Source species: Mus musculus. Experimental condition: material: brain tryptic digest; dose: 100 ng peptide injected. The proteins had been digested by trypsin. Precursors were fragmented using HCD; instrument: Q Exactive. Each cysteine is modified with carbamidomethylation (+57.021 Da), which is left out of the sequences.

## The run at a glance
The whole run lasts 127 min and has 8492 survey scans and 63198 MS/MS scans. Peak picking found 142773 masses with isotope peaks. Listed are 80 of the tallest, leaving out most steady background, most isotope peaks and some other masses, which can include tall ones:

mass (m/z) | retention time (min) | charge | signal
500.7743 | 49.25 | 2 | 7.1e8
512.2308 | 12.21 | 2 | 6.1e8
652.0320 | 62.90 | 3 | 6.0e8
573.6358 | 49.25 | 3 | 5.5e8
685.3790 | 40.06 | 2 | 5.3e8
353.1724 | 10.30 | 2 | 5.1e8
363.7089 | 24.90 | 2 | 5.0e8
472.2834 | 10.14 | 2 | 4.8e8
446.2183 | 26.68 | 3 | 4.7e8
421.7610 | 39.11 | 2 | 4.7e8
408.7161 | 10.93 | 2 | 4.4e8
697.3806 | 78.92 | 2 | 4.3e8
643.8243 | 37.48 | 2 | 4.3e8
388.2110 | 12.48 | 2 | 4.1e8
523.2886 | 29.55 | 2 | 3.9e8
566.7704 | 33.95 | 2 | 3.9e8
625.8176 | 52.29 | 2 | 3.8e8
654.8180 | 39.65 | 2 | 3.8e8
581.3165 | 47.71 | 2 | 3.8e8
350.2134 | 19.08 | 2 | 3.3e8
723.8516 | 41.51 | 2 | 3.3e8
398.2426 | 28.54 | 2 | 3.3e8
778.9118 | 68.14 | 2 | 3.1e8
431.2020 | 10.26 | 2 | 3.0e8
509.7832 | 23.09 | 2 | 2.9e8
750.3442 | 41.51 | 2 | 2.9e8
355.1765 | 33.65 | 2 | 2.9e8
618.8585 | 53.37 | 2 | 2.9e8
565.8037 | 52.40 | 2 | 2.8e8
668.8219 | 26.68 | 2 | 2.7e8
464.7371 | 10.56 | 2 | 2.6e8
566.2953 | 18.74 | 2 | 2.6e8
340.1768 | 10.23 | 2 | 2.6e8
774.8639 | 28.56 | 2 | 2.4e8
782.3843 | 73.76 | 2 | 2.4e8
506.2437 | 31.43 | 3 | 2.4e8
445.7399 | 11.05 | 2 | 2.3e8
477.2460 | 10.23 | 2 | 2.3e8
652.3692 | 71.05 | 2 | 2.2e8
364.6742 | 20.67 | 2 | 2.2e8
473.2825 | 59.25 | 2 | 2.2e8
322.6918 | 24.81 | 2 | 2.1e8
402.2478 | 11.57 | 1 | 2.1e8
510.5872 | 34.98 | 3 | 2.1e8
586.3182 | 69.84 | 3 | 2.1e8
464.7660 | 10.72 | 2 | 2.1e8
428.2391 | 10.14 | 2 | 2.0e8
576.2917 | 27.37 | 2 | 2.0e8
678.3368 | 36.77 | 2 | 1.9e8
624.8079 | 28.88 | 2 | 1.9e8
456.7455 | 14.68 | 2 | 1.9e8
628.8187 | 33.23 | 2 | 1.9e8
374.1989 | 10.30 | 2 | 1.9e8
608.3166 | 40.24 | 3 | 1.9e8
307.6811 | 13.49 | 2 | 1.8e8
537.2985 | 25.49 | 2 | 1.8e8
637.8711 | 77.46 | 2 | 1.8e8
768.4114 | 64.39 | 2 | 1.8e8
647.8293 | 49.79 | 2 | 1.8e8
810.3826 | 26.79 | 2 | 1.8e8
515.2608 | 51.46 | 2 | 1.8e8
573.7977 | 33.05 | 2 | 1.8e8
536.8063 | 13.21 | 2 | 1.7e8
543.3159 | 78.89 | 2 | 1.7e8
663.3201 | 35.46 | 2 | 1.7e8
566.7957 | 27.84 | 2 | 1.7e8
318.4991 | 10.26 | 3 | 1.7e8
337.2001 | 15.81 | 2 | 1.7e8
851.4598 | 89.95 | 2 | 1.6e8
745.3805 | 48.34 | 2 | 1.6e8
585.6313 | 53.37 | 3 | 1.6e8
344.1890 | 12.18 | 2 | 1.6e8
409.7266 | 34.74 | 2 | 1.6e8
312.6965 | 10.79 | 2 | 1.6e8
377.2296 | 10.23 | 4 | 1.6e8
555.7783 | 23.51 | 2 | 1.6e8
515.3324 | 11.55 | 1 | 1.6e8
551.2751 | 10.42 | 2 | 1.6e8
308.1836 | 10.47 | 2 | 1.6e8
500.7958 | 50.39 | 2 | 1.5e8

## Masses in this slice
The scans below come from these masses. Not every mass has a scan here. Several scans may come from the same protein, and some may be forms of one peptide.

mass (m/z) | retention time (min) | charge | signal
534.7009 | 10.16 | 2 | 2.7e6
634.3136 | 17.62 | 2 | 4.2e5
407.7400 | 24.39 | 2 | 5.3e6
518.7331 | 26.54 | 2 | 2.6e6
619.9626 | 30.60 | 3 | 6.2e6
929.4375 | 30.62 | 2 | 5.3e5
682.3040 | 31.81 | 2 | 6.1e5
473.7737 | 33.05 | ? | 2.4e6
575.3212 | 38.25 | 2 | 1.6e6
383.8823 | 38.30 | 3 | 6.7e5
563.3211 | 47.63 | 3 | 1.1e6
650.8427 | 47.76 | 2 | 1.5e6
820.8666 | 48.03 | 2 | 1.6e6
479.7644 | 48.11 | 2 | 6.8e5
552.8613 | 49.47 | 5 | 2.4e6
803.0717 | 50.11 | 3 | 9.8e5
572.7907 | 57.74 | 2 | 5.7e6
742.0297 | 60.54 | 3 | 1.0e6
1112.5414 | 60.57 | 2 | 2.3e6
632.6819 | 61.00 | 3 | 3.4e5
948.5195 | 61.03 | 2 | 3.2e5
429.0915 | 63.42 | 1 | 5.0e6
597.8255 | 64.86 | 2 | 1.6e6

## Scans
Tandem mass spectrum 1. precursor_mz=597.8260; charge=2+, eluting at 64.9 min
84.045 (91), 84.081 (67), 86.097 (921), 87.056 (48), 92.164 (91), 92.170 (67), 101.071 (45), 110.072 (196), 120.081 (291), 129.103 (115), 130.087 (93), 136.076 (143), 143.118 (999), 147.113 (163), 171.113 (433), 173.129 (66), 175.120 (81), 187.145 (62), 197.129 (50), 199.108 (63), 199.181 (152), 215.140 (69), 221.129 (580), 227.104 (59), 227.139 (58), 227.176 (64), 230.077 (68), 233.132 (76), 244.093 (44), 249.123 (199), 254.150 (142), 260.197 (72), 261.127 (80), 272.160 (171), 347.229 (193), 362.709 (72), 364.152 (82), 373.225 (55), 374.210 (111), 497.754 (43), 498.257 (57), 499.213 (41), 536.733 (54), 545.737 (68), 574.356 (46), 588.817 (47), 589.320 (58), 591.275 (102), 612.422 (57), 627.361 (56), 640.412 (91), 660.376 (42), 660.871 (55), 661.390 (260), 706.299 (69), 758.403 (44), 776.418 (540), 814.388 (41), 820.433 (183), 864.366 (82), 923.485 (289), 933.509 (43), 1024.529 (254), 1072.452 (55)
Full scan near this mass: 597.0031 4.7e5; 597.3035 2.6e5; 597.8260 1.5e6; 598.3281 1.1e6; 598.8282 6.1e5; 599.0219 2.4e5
Assignments:
147.11,y1
260.20,y2
347.23,y3
574.36,y6
661.39,y7
776.42,y8
923.49,y9
1024.53,y10
171.11,b2
272.16,b3
129.10,y1-H2O
130.09,y1-NH3
758.40,y8-H2O
254.15,b3-H2O
143.12,a2
588.82,p-H2O^2+
187.15,internal IT-CO
197.13,internal IT-H2O
215.14,internal IT
221.13,internal TF-CO
249.12,internal TF
364.15,internal TFD
84.08,imm. K-NH3
86.10,imm. L/I
120.08,imm. F
589.32,p-H2O^2+ isotope
Peptide call: GITFDSGGISIK, probability 99%
Protein: Cytosol aminopeptidase (Lap3, Q9CPY7)

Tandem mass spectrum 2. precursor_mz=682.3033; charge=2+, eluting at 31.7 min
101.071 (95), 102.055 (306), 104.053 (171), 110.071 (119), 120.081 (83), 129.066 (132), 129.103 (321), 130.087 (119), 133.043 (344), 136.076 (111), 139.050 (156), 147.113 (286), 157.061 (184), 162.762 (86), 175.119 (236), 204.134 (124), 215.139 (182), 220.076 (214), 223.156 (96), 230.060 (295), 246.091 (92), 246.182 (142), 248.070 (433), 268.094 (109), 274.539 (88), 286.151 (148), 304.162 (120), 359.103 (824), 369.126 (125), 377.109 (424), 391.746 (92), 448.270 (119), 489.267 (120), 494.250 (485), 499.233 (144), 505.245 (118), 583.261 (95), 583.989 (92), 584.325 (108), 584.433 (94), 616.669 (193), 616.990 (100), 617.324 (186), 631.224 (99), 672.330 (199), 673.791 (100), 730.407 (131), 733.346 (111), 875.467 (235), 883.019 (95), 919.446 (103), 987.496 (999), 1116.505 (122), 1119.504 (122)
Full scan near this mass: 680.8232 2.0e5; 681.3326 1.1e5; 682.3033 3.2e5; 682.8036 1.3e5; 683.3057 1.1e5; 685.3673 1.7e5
Assignments:
147.11,y1
246.18,y2
489.27,y4
617.32,y5
730.41,y6
987.50,y8
494.25,y8^2+
248.07,b2
377.11,b3
129.10,y1-H2O
130.09,y1-NH3
230.06,b2-H2O
359.10,b3-H2O
133.04,a1
220.08,a2
673.79,p-NH3^2+
499.23,internal PCLQ
101.07,imm. Q
102.06,imm. E
Peptide call: CSEPCLQNEVK, probability 99%
Protein: Metabotropic glutamate receptor 2 (Grm2, Q14BI2)

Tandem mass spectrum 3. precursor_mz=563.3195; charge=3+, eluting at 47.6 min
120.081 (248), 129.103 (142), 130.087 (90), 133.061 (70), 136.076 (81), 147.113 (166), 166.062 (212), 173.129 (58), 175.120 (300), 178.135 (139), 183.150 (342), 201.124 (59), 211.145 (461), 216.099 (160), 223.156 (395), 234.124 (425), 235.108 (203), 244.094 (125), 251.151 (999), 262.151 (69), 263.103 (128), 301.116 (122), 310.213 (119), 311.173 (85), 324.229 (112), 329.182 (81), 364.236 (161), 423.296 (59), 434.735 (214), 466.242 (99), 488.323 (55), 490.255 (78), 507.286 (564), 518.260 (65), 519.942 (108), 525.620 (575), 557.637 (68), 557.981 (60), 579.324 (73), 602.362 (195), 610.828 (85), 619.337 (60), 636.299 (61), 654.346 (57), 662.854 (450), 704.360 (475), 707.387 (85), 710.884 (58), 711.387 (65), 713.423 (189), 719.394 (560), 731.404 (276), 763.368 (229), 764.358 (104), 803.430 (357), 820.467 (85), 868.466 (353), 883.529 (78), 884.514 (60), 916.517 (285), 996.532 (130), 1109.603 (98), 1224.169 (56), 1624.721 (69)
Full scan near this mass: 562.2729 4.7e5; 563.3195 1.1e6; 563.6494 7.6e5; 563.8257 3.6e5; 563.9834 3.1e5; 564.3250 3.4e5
Assignments:
175.12,y1
488.32,y4
602.36,y5
731.40,y6
868.47,y7
434.74,y7^2+
996.53,y8
1109.60,y9
619.34,y10^2+
662.85,y11^2+
719.39,y12^2+
525.62,y13^3+
251.15,b2
364.24,b3
579.32,b5
820.47,b7
490.26,y8-NH3^2+
610.83,y10-NH3^2+
654.35,y11-NH3^2+
710.88,y12-NH3^2+
223.16,a2
557.64,p-NH3^3+
173.13,internal IS-CO
201.12,internal IS
216.10,internal SQ
244.09,internal EN
311.17,internal ISQ-H2O
329.18,internal ISQ
466.24,internal HISQ
711.39,y12-NH3^2+ isotope
Peptide call: LHISQLQHENSILR, probability 99%
Protein: Dynactin subunit 1 (Dctn1, O08788)

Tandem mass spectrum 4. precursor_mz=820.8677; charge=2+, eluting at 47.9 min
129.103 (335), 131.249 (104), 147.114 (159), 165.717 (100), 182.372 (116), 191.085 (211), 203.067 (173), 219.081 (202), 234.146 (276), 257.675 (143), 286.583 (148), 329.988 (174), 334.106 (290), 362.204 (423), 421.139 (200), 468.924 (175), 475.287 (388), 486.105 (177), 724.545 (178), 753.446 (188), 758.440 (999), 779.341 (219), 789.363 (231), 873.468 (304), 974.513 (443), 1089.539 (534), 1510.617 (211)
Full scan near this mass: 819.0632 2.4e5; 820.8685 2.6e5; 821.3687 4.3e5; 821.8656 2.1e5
Assignments:
147.11,y1
234.15,y2
362.20,y4
475.29,y5
758.44,y8
873.47,y9
974.51,y10
1089.54,y11
219.08,b2
334.11,b3
421.14,b4
129.10,y1-H2O
191.09,a2
203.07,internal SD
Peptide call: MSDSMDTDPSVLGASK, probability 99%
Protein: Ras-related protein Rab-3B (Rab3b, Q9CZT8)

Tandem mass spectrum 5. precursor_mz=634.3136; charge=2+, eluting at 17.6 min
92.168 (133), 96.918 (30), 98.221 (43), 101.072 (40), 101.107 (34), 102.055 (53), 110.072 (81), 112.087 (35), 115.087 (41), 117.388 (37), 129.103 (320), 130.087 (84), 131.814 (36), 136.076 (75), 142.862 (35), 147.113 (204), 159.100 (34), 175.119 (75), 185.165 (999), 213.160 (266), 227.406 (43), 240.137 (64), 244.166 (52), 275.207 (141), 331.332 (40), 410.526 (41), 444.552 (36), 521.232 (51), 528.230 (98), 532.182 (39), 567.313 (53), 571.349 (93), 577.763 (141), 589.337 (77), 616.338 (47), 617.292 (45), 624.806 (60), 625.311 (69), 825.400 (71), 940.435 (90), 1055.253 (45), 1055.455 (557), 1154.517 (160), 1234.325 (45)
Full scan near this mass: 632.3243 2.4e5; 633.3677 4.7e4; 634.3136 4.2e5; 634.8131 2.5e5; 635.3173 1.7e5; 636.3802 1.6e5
Assignments:
147.11,y1
275.21,y2
567.31,y4
825.40,y6
940.44,y7
1055.46,y8
528.23,y8^2+
1154.52,y9
577.76,y9^2+
213.16,b2
129.10,y1-H2O
130.09,y1-NH3
185.17,a2
101.11,imm. K
102.06,imm. E
136.08,imm. Y
Peptide call: IVDDEEYEKK, probability 99%
Protein: Sodium/calcium exchanger 2 (Slc8a2, Q8K596)

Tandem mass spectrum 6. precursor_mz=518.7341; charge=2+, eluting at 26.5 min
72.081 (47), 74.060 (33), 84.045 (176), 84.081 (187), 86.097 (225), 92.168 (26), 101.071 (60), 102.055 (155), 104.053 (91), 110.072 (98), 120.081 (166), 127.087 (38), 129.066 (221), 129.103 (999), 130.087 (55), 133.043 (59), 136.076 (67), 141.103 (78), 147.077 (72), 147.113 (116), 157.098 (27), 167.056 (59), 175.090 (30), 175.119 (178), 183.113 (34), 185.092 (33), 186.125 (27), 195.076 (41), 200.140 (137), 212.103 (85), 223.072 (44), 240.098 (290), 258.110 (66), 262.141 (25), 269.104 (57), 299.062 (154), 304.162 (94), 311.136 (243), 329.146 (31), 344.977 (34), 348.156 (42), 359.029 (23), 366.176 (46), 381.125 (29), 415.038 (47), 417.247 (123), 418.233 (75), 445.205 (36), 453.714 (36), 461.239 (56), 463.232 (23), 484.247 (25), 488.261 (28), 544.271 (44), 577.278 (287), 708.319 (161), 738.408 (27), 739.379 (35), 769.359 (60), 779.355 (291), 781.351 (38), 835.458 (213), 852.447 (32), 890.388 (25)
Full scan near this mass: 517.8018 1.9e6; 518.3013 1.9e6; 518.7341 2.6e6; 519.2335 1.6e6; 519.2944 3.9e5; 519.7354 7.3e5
Assignments:
175.12,y1
304.16,y2
417.25,y3
577.28,y4
708.32,y5
779.36,y6
258.11,b2
329.15,b3
890.39,y7-NH3
445.21,y7-H2O^2+
240.10,b2-H2O
311.14,b3-H2O
102.06,a1
84.05,imm. E-H2O
86.10,imm. L/I
101.07,imm. Q
104.05,imm. M
133.04,imm. C(cam)
Peptide call: EQAMCLER, probability 99%
Protein: Pituitary adenylate cyclase-activating polypeptide type I receptor (Adcyap1r1, P70205)

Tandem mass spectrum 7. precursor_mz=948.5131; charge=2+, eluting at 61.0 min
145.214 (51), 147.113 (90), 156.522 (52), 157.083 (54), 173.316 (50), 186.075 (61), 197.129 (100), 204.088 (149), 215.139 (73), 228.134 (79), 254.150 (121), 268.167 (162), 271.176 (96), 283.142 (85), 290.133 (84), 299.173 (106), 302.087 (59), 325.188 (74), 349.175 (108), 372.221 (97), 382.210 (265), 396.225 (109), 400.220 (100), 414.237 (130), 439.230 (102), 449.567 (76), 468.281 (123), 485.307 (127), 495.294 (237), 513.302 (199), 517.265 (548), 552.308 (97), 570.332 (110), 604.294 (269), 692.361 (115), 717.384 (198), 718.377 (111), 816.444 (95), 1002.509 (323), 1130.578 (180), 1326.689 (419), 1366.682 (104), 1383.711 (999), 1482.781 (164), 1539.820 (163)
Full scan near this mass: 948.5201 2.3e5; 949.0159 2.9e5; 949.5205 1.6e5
Assignments:
147.11,y1
349.18,y3
517.27,y5
604.29,y6
717.38,y7
816.44,y8
1002.51,y10
1130.58,y11
1326.69,y13
1383.71,y14
692.36,y14^2+
1482.78,y15
1539.82,y16
215.14,b2
414.24,b5
513.30,b6
570.33,b7
1366.68,y14-NH3
197.13,b2-H2O
268.17,b3-H2O
396.23,b5-H2O
495.29,b6-H2O
552.31,b7-H2O
485.31,a6
228.13,internal VQ
254.15,internal VGP
299.17,internal AAGV
325.19,internal PVQ
382.21,internal GPVQ
Peptide call: LTAAGVGPVQGEVLSPASDK, probability 99%
Protein: Erythrocyte membrane protein band 4.1 like 1 (Epb41l1, E9PV14)

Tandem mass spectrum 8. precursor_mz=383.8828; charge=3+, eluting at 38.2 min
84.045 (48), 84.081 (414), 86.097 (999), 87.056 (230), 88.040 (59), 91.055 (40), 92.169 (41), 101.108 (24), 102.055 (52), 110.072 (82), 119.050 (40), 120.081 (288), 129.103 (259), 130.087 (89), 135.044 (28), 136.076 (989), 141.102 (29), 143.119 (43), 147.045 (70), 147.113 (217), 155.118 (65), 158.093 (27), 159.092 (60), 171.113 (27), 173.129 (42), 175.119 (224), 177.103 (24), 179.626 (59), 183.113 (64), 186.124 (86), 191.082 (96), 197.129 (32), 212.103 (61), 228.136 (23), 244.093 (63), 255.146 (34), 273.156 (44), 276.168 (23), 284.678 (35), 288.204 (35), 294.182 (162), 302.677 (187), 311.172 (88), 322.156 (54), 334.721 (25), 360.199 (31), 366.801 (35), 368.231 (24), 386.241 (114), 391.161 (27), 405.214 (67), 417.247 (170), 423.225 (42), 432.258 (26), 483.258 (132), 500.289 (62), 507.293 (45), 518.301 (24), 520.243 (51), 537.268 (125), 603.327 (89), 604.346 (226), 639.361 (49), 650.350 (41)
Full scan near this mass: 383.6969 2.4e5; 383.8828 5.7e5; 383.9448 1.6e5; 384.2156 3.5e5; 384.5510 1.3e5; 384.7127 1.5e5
Assignments:
147.11,y1
294.18,y2
423.23,y3
537.27,y4
650.35,y5
186.12,b2
273.16,b3
386.24,b4
500.29,b5
129.10,y1-H2O
130.09,y1-NH3
405.21,y3-H2O
520.24,y4-NH3
255.15,b3-H2O
368.23,b4-H2O
483.26,b5-NH3
101.11,a1
391.16,internal NEF
84.05,imm. E-H2O
84.08,imm. K-NH3
86.10,imm. L/I
87.06,imm. N
102.06,imm. E
120.08,imm. F
Peptide call: KGSLNINEFK, probability 99%
Protein: Protein S100-A13 (S100a13, P97352)

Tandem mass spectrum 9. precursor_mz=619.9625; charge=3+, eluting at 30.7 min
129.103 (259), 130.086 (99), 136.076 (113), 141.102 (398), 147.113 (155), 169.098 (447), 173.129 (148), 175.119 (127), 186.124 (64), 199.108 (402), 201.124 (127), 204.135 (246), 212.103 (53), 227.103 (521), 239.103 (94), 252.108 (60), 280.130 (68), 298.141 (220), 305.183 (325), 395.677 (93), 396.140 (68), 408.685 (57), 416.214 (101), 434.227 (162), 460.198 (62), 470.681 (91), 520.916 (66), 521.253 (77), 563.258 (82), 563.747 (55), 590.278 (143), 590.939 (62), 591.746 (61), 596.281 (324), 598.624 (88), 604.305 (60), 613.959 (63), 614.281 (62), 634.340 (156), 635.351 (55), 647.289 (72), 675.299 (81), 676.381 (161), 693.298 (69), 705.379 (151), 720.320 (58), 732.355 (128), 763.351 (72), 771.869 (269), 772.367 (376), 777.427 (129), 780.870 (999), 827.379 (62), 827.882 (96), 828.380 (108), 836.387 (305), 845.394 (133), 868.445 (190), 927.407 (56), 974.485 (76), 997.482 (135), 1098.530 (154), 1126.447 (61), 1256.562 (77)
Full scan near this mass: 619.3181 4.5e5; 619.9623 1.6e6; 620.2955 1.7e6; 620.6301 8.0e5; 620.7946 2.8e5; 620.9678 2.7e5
Assignments:
147.11,y1
204.14,y2
305.18,y3
434.23,y4
634.34,y6
705.38,y7
868.45,y8
997.48,y9
1098.53,y10
732.36,y13^2+
780.87,y14^2+
520.92,y14^3+
845.39,y15^2+
596.28,y16^3+
169.10,b2
298.14,b3
827.88,b15^2+
129.10,y1-H2O
130.09,y1-NH3
186.12,y2-H2O
416.21,y4-H2O
771.87,y14-H2O^2+
772.37,y14-NH3^2+
836.39,y15-H2O^2+
280.13,b3-H2O
647.29,b12-H2O^2+
141.10,a2
613.96,p-H2O^3+
614.28,p-NH3^3+
173.13,internal SI-CO
199.11,internal PE-CO
201.12,internal SI
212.10,internal PN
227.10,internal PE
252.11,internal NH
693.30,internal PNNHTE
136.08,imm. Y
521.25,y14^3+ isotope
828.38,b15^2+ isotope
Peptide call: APEPNNHTEYASIETGK, probability 99%
Protein: Tyrosine-protein phosphatase non-receptor type substrate 1 (Sirpa, P97797)

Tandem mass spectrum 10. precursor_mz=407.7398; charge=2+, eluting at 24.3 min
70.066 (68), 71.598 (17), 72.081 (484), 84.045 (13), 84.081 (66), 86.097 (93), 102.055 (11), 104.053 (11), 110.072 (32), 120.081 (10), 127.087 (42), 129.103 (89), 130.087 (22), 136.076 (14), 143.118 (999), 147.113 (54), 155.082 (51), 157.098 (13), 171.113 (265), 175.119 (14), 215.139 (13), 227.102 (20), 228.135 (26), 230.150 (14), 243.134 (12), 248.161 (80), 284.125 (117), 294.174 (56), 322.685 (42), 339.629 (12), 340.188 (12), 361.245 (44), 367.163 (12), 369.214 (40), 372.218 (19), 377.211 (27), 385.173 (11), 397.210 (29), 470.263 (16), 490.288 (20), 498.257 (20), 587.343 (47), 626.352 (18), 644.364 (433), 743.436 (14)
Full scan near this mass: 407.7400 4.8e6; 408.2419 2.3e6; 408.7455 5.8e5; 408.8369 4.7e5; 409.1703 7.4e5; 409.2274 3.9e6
Assignments:
147.11,y1
248.16,y2
361.25,y3
490.29,y4
587.34,y5
294.17,y5^2+
644.36,y6
322.69,y6^2+
743.44,y7
372.22,y7^2+
171.11,b2
228.14,b3
129.10,y1-H2O
130.09,y1-NH3
230.15,y2-H2O
626.35,y6-H2O
143.12,a2
127.09,internal GP-CO
155.08,internal GP
157.10,internal VG
215.14,internal IT
227.10,internal PE
243.13,internal EI
284.13,internal GPE
340.19,internal PEI
397.21,internal GPEI
70.07,imm. P
72.08,imm. V
84.05,imm. E-H2O
84.08,imm. K-NH3
86.10,imm. L/I
102.06,imm. E
Peptide call: AVGPEITK, probability 99%
Protein: Serine/threonine-protein phosphatase 2A 65 kDa regulatory subunit A alpha isoform (Ppp2r1a, Q76MZ3)

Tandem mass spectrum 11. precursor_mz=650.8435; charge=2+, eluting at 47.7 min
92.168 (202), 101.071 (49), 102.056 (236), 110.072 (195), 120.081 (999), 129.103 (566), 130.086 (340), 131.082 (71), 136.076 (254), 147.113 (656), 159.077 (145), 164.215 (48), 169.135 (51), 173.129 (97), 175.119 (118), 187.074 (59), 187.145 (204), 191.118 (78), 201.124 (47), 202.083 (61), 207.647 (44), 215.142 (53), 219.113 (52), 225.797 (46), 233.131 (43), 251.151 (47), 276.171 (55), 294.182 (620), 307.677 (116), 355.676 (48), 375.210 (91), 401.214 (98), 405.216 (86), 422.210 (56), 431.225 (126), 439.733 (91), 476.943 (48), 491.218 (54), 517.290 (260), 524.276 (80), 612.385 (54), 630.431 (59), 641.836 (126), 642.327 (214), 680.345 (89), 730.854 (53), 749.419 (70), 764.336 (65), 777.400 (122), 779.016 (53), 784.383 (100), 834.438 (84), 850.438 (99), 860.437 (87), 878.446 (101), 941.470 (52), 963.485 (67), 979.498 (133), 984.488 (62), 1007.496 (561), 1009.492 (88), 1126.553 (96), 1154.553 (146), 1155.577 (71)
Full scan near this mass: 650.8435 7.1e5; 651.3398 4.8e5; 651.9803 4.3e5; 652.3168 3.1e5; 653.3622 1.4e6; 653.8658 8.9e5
Assignments:
147.11,y1
294.18,y2
524.28,y4
784.38,y6
517.29,b4
307.68,b5^2+
777.40,b6
878.45,b7
439.73,b7^2+
1007.50,b8
1154.55,b9
129.10,y1-H2O
130.09,y1-NH3
276.17,y2-H2O
405.22,y3-H2O
1126.55,y9-H2O
860.44,b7-H2O
431.23,b7-NH3^2+
979.50,a8
641.84,p-H2O^2+
642.33,p-NH3^2+
491.22,internal PYTE
102.06,imm. E
120.08,imm. F
136.08,imm. Y
Peptide call: RVFNPYTEFK, probability 99%
Protein: EF-hand domain-containing protein D2 (Efhd2, Q9D8Y0)

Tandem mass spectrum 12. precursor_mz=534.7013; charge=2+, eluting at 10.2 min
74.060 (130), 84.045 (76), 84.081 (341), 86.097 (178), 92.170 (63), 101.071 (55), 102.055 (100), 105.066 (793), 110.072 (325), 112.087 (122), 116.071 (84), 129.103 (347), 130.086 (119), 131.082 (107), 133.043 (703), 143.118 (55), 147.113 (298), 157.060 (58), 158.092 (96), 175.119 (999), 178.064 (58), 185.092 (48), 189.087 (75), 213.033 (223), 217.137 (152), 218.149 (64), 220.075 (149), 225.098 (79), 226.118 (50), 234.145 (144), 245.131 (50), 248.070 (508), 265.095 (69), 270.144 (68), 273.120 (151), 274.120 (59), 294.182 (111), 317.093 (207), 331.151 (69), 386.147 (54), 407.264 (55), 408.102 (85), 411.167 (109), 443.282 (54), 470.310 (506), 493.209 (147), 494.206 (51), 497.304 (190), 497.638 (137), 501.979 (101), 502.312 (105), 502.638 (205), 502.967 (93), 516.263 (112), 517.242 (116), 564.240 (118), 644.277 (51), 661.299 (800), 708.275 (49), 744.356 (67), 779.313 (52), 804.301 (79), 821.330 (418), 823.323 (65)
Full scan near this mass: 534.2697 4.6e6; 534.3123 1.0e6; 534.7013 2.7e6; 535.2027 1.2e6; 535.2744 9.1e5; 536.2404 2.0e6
Assignments:
147.11,y1
493.21,y4
564.24,y5
661.30,y6
331.15,y6^2+
821.33,y7
411.17,y7^2+
248.07,b2
408.10,b3
129.10,y1-H2O
130.09,y1-NH3
644.28,y6-NH3
804.30,y7-NH3
220.08,a2
226.12,internal PAG
386.15,internal CPAG
84.05,imm. E-H2O
84.08,imm. K-NH3
102.06,imm. E
133.04,imm. C(cam)
Peptide call: SCCPAGCEK, probability 99%
Protein: Metallothionein-3 (Mt3, P28184)

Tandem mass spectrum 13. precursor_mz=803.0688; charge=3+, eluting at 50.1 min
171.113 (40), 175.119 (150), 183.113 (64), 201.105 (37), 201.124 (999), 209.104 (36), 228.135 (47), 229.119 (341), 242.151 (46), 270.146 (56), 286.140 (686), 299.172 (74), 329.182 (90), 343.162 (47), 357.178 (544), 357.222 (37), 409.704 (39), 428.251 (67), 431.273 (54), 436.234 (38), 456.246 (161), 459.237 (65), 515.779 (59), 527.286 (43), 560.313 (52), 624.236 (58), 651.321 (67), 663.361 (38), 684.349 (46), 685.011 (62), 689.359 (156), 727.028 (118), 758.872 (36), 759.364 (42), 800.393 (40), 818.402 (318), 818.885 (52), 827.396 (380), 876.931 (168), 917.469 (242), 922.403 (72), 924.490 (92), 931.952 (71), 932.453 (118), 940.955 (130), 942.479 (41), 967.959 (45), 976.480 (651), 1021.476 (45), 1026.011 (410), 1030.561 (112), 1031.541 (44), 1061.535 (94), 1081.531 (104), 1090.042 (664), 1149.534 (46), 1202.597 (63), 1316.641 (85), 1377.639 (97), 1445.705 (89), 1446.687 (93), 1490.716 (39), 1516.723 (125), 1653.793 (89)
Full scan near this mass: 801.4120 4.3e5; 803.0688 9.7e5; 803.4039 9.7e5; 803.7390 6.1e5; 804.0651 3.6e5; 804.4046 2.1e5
Assignments:
175.12,y1
431.27,y3
560.31,y4
689.36,y5
818.40,y6
409.70,y6^2+
917.47,y7
459.24,y7^2+
1030.56,y8
515.78,y8^2+
1202.60,y10
1316.64,y11
1445.71,y12
1516.72,y13
758.87,y13^2+
1653.79,y14
827.40,y14^2+
876.93,y15^2+
940.96,y16^2+
976.48,y17^2+
1026.01,y18^2+
1061.54,y19^2+
1090.04,y20^2+
727.03,y20^3+
229.12,b2
286.14,b3
357.18,b4
456.25,b5
527.29,b6
1377.64,b14
1490.72,b15
800.39,y6-H2O
818.89,y14-NH3^2+
931.95,y16-H2O^2+
932.45,y16-NH3^2+
967.96,y17-NH3^2+
1081.53,y20-NH3^2+
201.12,a2
329.18,a4
428.25,a5
171.11,internal LG
209.10,internal HA
228.14,internal QV
242.15,internal LGA
299.17,internal VAQ
436.23,internal AQVH
Peptide call: DLGAVAQVHAENGDIVEEEQKR, probability 99%
Protein: Dihydropyrimidinase-related protein 4 (Dpysl4, O35098)

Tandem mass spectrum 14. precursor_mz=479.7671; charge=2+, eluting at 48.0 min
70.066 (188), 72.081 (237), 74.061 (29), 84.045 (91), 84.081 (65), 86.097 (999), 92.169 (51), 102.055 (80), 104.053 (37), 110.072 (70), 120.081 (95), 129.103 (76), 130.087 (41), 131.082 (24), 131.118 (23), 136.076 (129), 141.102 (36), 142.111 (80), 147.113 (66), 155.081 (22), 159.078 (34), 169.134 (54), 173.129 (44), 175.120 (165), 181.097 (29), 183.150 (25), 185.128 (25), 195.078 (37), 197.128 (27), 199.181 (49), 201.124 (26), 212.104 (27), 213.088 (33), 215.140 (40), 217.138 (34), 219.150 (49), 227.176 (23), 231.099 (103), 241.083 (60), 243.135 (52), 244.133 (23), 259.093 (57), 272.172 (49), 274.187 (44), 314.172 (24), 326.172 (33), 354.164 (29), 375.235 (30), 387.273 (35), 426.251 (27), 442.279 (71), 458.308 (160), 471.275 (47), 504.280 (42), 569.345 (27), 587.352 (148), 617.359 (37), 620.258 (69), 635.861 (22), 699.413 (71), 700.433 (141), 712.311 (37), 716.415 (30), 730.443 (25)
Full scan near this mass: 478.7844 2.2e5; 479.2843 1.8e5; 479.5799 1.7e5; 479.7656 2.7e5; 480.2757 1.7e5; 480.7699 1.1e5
Assignments:
175.12,y1
274.19,y2
387.27,y3
458.31,y4
587.35,y5
700.43,y6
259.09,b2
569.35,y5-H2O
241.08,b2-H2O
354.16,b3-H2O
102.06,a1
231.10,a2
185.13,internal AL
215.14,internal EL-CO
243.14,internal EL
314.17,internal LEA
72.08,imm. V
84.05,imm. E-H2O
86.10,imm. L/I
Peptide call: EELEALVR, probability 99%
Protein: Dihydropyrimidinase-related protein 4 (Dpysl4, O35098) (or a close relative)

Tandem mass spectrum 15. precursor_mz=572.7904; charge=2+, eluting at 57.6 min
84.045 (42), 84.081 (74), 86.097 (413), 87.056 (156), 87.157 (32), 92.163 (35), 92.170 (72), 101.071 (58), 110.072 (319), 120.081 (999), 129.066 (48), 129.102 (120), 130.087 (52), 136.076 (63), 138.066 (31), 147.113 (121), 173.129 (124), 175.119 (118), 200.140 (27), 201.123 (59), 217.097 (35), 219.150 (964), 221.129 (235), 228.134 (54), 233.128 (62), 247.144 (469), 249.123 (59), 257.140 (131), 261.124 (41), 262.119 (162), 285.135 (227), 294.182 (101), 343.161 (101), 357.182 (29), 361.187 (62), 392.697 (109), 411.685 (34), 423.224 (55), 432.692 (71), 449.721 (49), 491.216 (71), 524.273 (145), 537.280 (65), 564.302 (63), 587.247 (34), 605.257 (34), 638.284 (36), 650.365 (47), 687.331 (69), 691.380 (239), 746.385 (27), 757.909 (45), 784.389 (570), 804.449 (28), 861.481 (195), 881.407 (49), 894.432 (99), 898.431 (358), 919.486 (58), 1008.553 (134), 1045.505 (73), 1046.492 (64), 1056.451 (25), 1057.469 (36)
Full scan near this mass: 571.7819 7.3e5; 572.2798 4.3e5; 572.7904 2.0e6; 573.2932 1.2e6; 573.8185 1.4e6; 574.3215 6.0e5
Compared with scan 11, this peptide measures about 156.11 Da lighter. Recurring here: that scan's y1, y2, y4 and y6. Moved by the same mass: scan 11's b4 to 361.19 (b3 here).
Assignments:
147.11,y1
294.18,y2
423.22,y3
524.27,y4
687.33,y5
784.39,y6
392.70,y6^2+
898.43,y7
449.72,y7^2+
1045.51,y8
247.14,b2
361.19,b3
129.10,y1-H2O
130.09,y1-NH3
881.41,y7-NH3
219.15,a2
233.13,internal PY-CO
261.12,internal PY
262.12,internal FN
491.22,internal PYTE
638.28,internal PYTEF
84.05,imm. E-H2O
84.08,imm. K-NH3
87.06,imm. N
120.08,imm. F
136.08,imm. Y
Peptide call: VFNPYTEFK, probability 99%
Protein: EF-hand domain-containing protein D2 (Efhd2, Q9D8Y0)

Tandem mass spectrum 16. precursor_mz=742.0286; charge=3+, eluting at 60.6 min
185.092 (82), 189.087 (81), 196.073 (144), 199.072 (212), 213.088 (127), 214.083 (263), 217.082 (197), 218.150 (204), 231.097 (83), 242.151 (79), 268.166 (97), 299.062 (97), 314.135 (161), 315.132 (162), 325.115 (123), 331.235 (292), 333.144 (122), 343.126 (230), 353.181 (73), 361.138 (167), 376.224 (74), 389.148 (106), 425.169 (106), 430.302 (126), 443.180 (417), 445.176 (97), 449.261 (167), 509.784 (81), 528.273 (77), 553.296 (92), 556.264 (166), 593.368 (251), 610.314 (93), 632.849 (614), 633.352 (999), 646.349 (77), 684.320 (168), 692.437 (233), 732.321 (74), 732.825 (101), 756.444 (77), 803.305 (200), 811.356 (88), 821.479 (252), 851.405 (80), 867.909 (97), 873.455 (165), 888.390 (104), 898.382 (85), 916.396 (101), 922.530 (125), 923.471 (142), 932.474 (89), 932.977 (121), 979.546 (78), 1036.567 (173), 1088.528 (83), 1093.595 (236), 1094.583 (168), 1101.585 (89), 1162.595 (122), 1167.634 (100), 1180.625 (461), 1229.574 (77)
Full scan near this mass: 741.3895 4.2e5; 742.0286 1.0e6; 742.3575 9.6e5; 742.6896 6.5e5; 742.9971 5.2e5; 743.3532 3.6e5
Assignments:
218.15,y2
331.24,y3
430.30,y4
593.37,y5
692.44,y6
821.48,y7
922.53,y8
979.55,y9
1036.57,y10
1093.60,y11
1180.63,y12
932.47,y18^2+
361.14,b4
803.31,b8
916.40,b9
509.78,y10-H2O^2+
1162.60,y12-H2O
923.47,y18-H2O^2+
214.08,b3-H2O
343.13,b4-H2O
898.38,b9-H2O
333.14,a4
314.14,internal SEP
376.22,internal YVL
443.18,internal EPDT
556.26,internal PDTEI
684.32,internal PDTEIQ
932.98,y18^2+ isotope
Peptide call: GSSEPDTEIQSGGGTEVYVLAK, probability 99%
Protein: Tyrosine-protein phosphatase non-receptor type substrate 1 (Sirpa, P97797)

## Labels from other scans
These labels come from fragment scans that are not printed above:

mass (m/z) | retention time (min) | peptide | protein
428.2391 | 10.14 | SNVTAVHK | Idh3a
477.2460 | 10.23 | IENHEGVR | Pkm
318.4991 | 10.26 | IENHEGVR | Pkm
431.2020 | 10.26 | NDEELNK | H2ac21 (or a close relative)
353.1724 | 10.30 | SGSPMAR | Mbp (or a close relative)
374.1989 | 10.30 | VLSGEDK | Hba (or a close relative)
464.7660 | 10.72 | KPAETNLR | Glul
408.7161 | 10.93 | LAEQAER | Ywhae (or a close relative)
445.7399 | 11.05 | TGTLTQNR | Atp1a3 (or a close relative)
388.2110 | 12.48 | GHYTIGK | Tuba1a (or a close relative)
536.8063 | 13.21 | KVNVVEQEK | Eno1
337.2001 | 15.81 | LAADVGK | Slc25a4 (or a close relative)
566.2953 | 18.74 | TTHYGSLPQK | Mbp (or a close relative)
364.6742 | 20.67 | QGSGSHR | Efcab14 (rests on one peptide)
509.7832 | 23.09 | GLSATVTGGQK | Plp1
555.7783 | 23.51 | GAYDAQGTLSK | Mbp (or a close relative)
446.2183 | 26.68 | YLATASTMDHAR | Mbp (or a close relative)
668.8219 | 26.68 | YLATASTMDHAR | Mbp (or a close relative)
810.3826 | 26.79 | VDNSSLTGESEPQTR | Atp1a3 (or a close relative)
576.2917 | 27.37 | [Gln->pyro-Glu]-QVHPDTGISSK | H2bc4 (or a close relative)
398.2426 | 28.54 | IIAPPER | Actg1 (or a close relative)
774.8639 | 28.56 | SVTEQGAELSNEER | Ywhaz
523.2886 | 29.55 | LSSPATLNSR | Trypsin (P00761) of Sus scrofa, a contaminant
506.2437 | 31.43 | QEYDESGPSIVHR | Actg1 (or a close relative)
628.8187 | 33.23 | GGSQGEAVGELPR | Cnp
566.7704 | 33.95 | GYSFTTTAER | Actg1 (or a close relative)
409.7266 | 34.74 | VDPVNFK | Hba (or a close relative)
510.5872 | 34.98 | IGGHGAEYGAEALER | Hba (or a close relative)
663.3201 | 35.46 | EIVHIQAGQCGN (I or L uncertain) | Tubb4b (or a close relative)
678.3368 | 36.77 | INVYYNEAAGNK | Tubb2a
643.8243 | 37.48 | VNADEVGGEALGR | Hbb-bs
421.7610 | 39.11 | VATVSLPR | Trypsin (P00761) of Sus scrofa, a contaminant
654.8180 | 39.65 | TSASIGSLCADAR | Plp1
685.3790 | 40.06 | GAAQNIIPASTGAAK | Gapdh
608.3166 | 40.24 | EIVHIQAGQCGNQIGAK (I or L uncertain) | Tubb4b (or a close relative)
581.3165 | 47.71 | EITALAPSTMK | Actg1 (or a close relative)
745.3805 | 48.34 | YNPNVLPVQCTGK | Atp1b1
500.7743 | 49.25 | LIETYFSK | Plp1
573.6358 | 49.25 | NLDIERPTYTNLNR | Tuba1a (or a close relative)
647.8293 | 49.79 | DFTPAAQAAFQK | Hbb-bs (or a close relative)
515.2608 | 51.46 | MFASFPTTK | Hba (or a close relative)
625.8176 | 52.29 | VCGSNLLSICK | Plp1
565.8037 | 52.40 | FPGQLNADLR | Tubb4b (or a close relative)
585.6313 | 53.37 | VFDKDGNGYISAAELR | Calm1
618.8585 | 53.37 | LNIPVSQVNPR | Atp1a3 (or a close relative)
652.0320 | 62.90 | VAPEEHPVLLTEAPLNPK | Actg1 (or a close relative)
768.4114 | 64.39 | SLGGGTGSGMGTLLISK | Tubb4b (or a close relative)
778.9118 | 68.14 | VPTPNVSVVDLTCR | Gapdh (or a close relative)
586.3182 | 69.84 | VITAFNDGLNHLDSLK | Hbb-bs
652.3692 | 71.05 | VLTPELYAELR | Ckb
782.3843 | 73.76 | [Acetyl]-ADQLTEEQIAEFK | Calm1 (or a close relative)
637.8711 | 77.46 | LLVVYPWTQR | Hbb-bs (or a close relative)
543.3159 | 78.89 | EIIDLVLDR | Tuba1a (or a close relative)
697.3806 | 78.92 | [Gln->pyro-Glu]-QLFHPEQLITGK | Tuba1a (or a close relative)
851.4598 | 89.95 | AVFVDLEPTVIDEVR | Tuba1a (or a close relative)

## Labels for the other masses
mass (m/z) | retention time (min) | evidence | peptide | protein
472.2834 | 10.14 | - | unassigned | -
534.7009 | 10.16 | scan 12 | SCCPAGCEK | Mt3
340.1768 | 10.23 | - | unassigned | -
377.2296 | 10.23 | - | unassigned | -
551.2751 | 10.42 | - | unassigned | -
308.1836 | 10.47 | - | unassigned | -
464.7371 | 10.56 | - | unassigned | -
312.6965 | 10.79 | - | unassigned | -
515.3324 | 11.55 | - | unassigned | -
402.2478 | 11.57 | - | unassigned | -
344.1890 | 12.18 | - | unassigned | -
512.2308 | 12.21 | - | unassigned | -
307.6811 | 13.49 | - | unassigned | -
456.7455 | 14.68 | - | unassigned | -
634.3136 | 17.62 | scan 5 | IVDDEEYEKK | Slc8a2
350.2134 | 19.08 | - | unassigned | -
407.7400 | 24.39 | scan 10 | AVGPEITK | Ppp2r1a
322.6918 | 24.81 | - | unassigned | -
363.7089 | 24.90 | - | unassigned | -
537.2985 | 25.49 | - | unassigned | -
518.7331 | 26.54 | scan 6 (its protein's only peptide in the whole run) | EQAMCLER | Adcyap1r1 (rests on one peptide)
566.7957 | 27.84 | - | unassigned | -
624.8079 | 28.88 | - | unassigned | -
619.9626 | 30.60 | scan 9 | APEPNNHTEYASIETGK | Sirpa
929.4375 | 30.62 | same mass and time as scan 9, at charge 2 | APEPNNHTEYASIETGK | Sirpa
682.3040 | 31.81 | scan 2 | CSEPCLQNEVK | Grm2
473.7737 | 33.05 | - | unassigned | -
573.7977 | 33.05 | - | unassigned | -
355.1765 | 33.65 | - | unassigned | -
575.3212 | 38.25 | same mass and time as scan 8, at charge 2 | KGSLNINEFK | S100a13
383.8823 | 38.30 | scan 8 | KGSLNINEFK | S100a13
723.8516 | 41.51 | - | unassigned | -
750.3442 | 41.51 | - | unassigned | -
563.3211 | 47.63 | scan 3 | LHISQLQHENSILR | Dctn1
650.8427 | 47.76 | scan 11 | RVFNPYTEFK | Efhd2
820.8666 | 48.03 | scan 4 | MSDSMDTDPSVLGASK | Rab3b
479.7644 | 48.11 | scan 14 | EELEALVR | Dpysl4 (or a close relative)
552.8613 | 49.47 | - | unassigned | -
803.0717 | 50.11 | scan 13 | DLGAVAQVHAENGDIVEEEQKR | Dpysl4
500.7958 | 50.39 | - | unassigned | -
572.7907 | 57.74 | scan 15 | VFNPYTEFK | Efhd2
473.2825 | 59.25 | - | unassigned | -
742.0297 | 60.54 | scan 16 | GSSEPDTEIQSGGGTEVYVLAK | Sirpa
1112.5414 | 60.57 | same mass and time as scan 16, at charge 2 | GSSEPDTEIQSGGGTEVYVLAK | Sirpa
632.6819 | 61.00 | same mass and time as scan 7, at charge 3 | LTAAGVGPVQGEVLSPASDK | Epb41l1
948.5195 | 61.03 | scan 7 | LTAAGVGPVQGEVLSPASDK | Epb41l1
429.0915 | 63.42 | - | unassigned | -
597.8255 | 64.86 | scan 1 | GITFDSGGISIK | Lap3

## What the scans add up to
- Scans 9 and 16: 2 peptides of Tyrosine-protein phosphatase non-receptor type substrate 1 (Sirpa, P97797). These scans cover residues 127-148 and 455-471 of its 513 residues.
- Scans 11 and 15: 2 peptides of EF-hand domain-containing protein D2 (Efhd2, Q9D8Y0). These scans cover residues 78-87 of its 240 residues.
- Scans 13 and 14: 2 peptides of Dihydropyrimidinase-related protein 4 (Dpysl4, O35098). These scans cover residues 150-157 and 190-211 of its 572 residues. 1 of the peptides could also come from a close relative.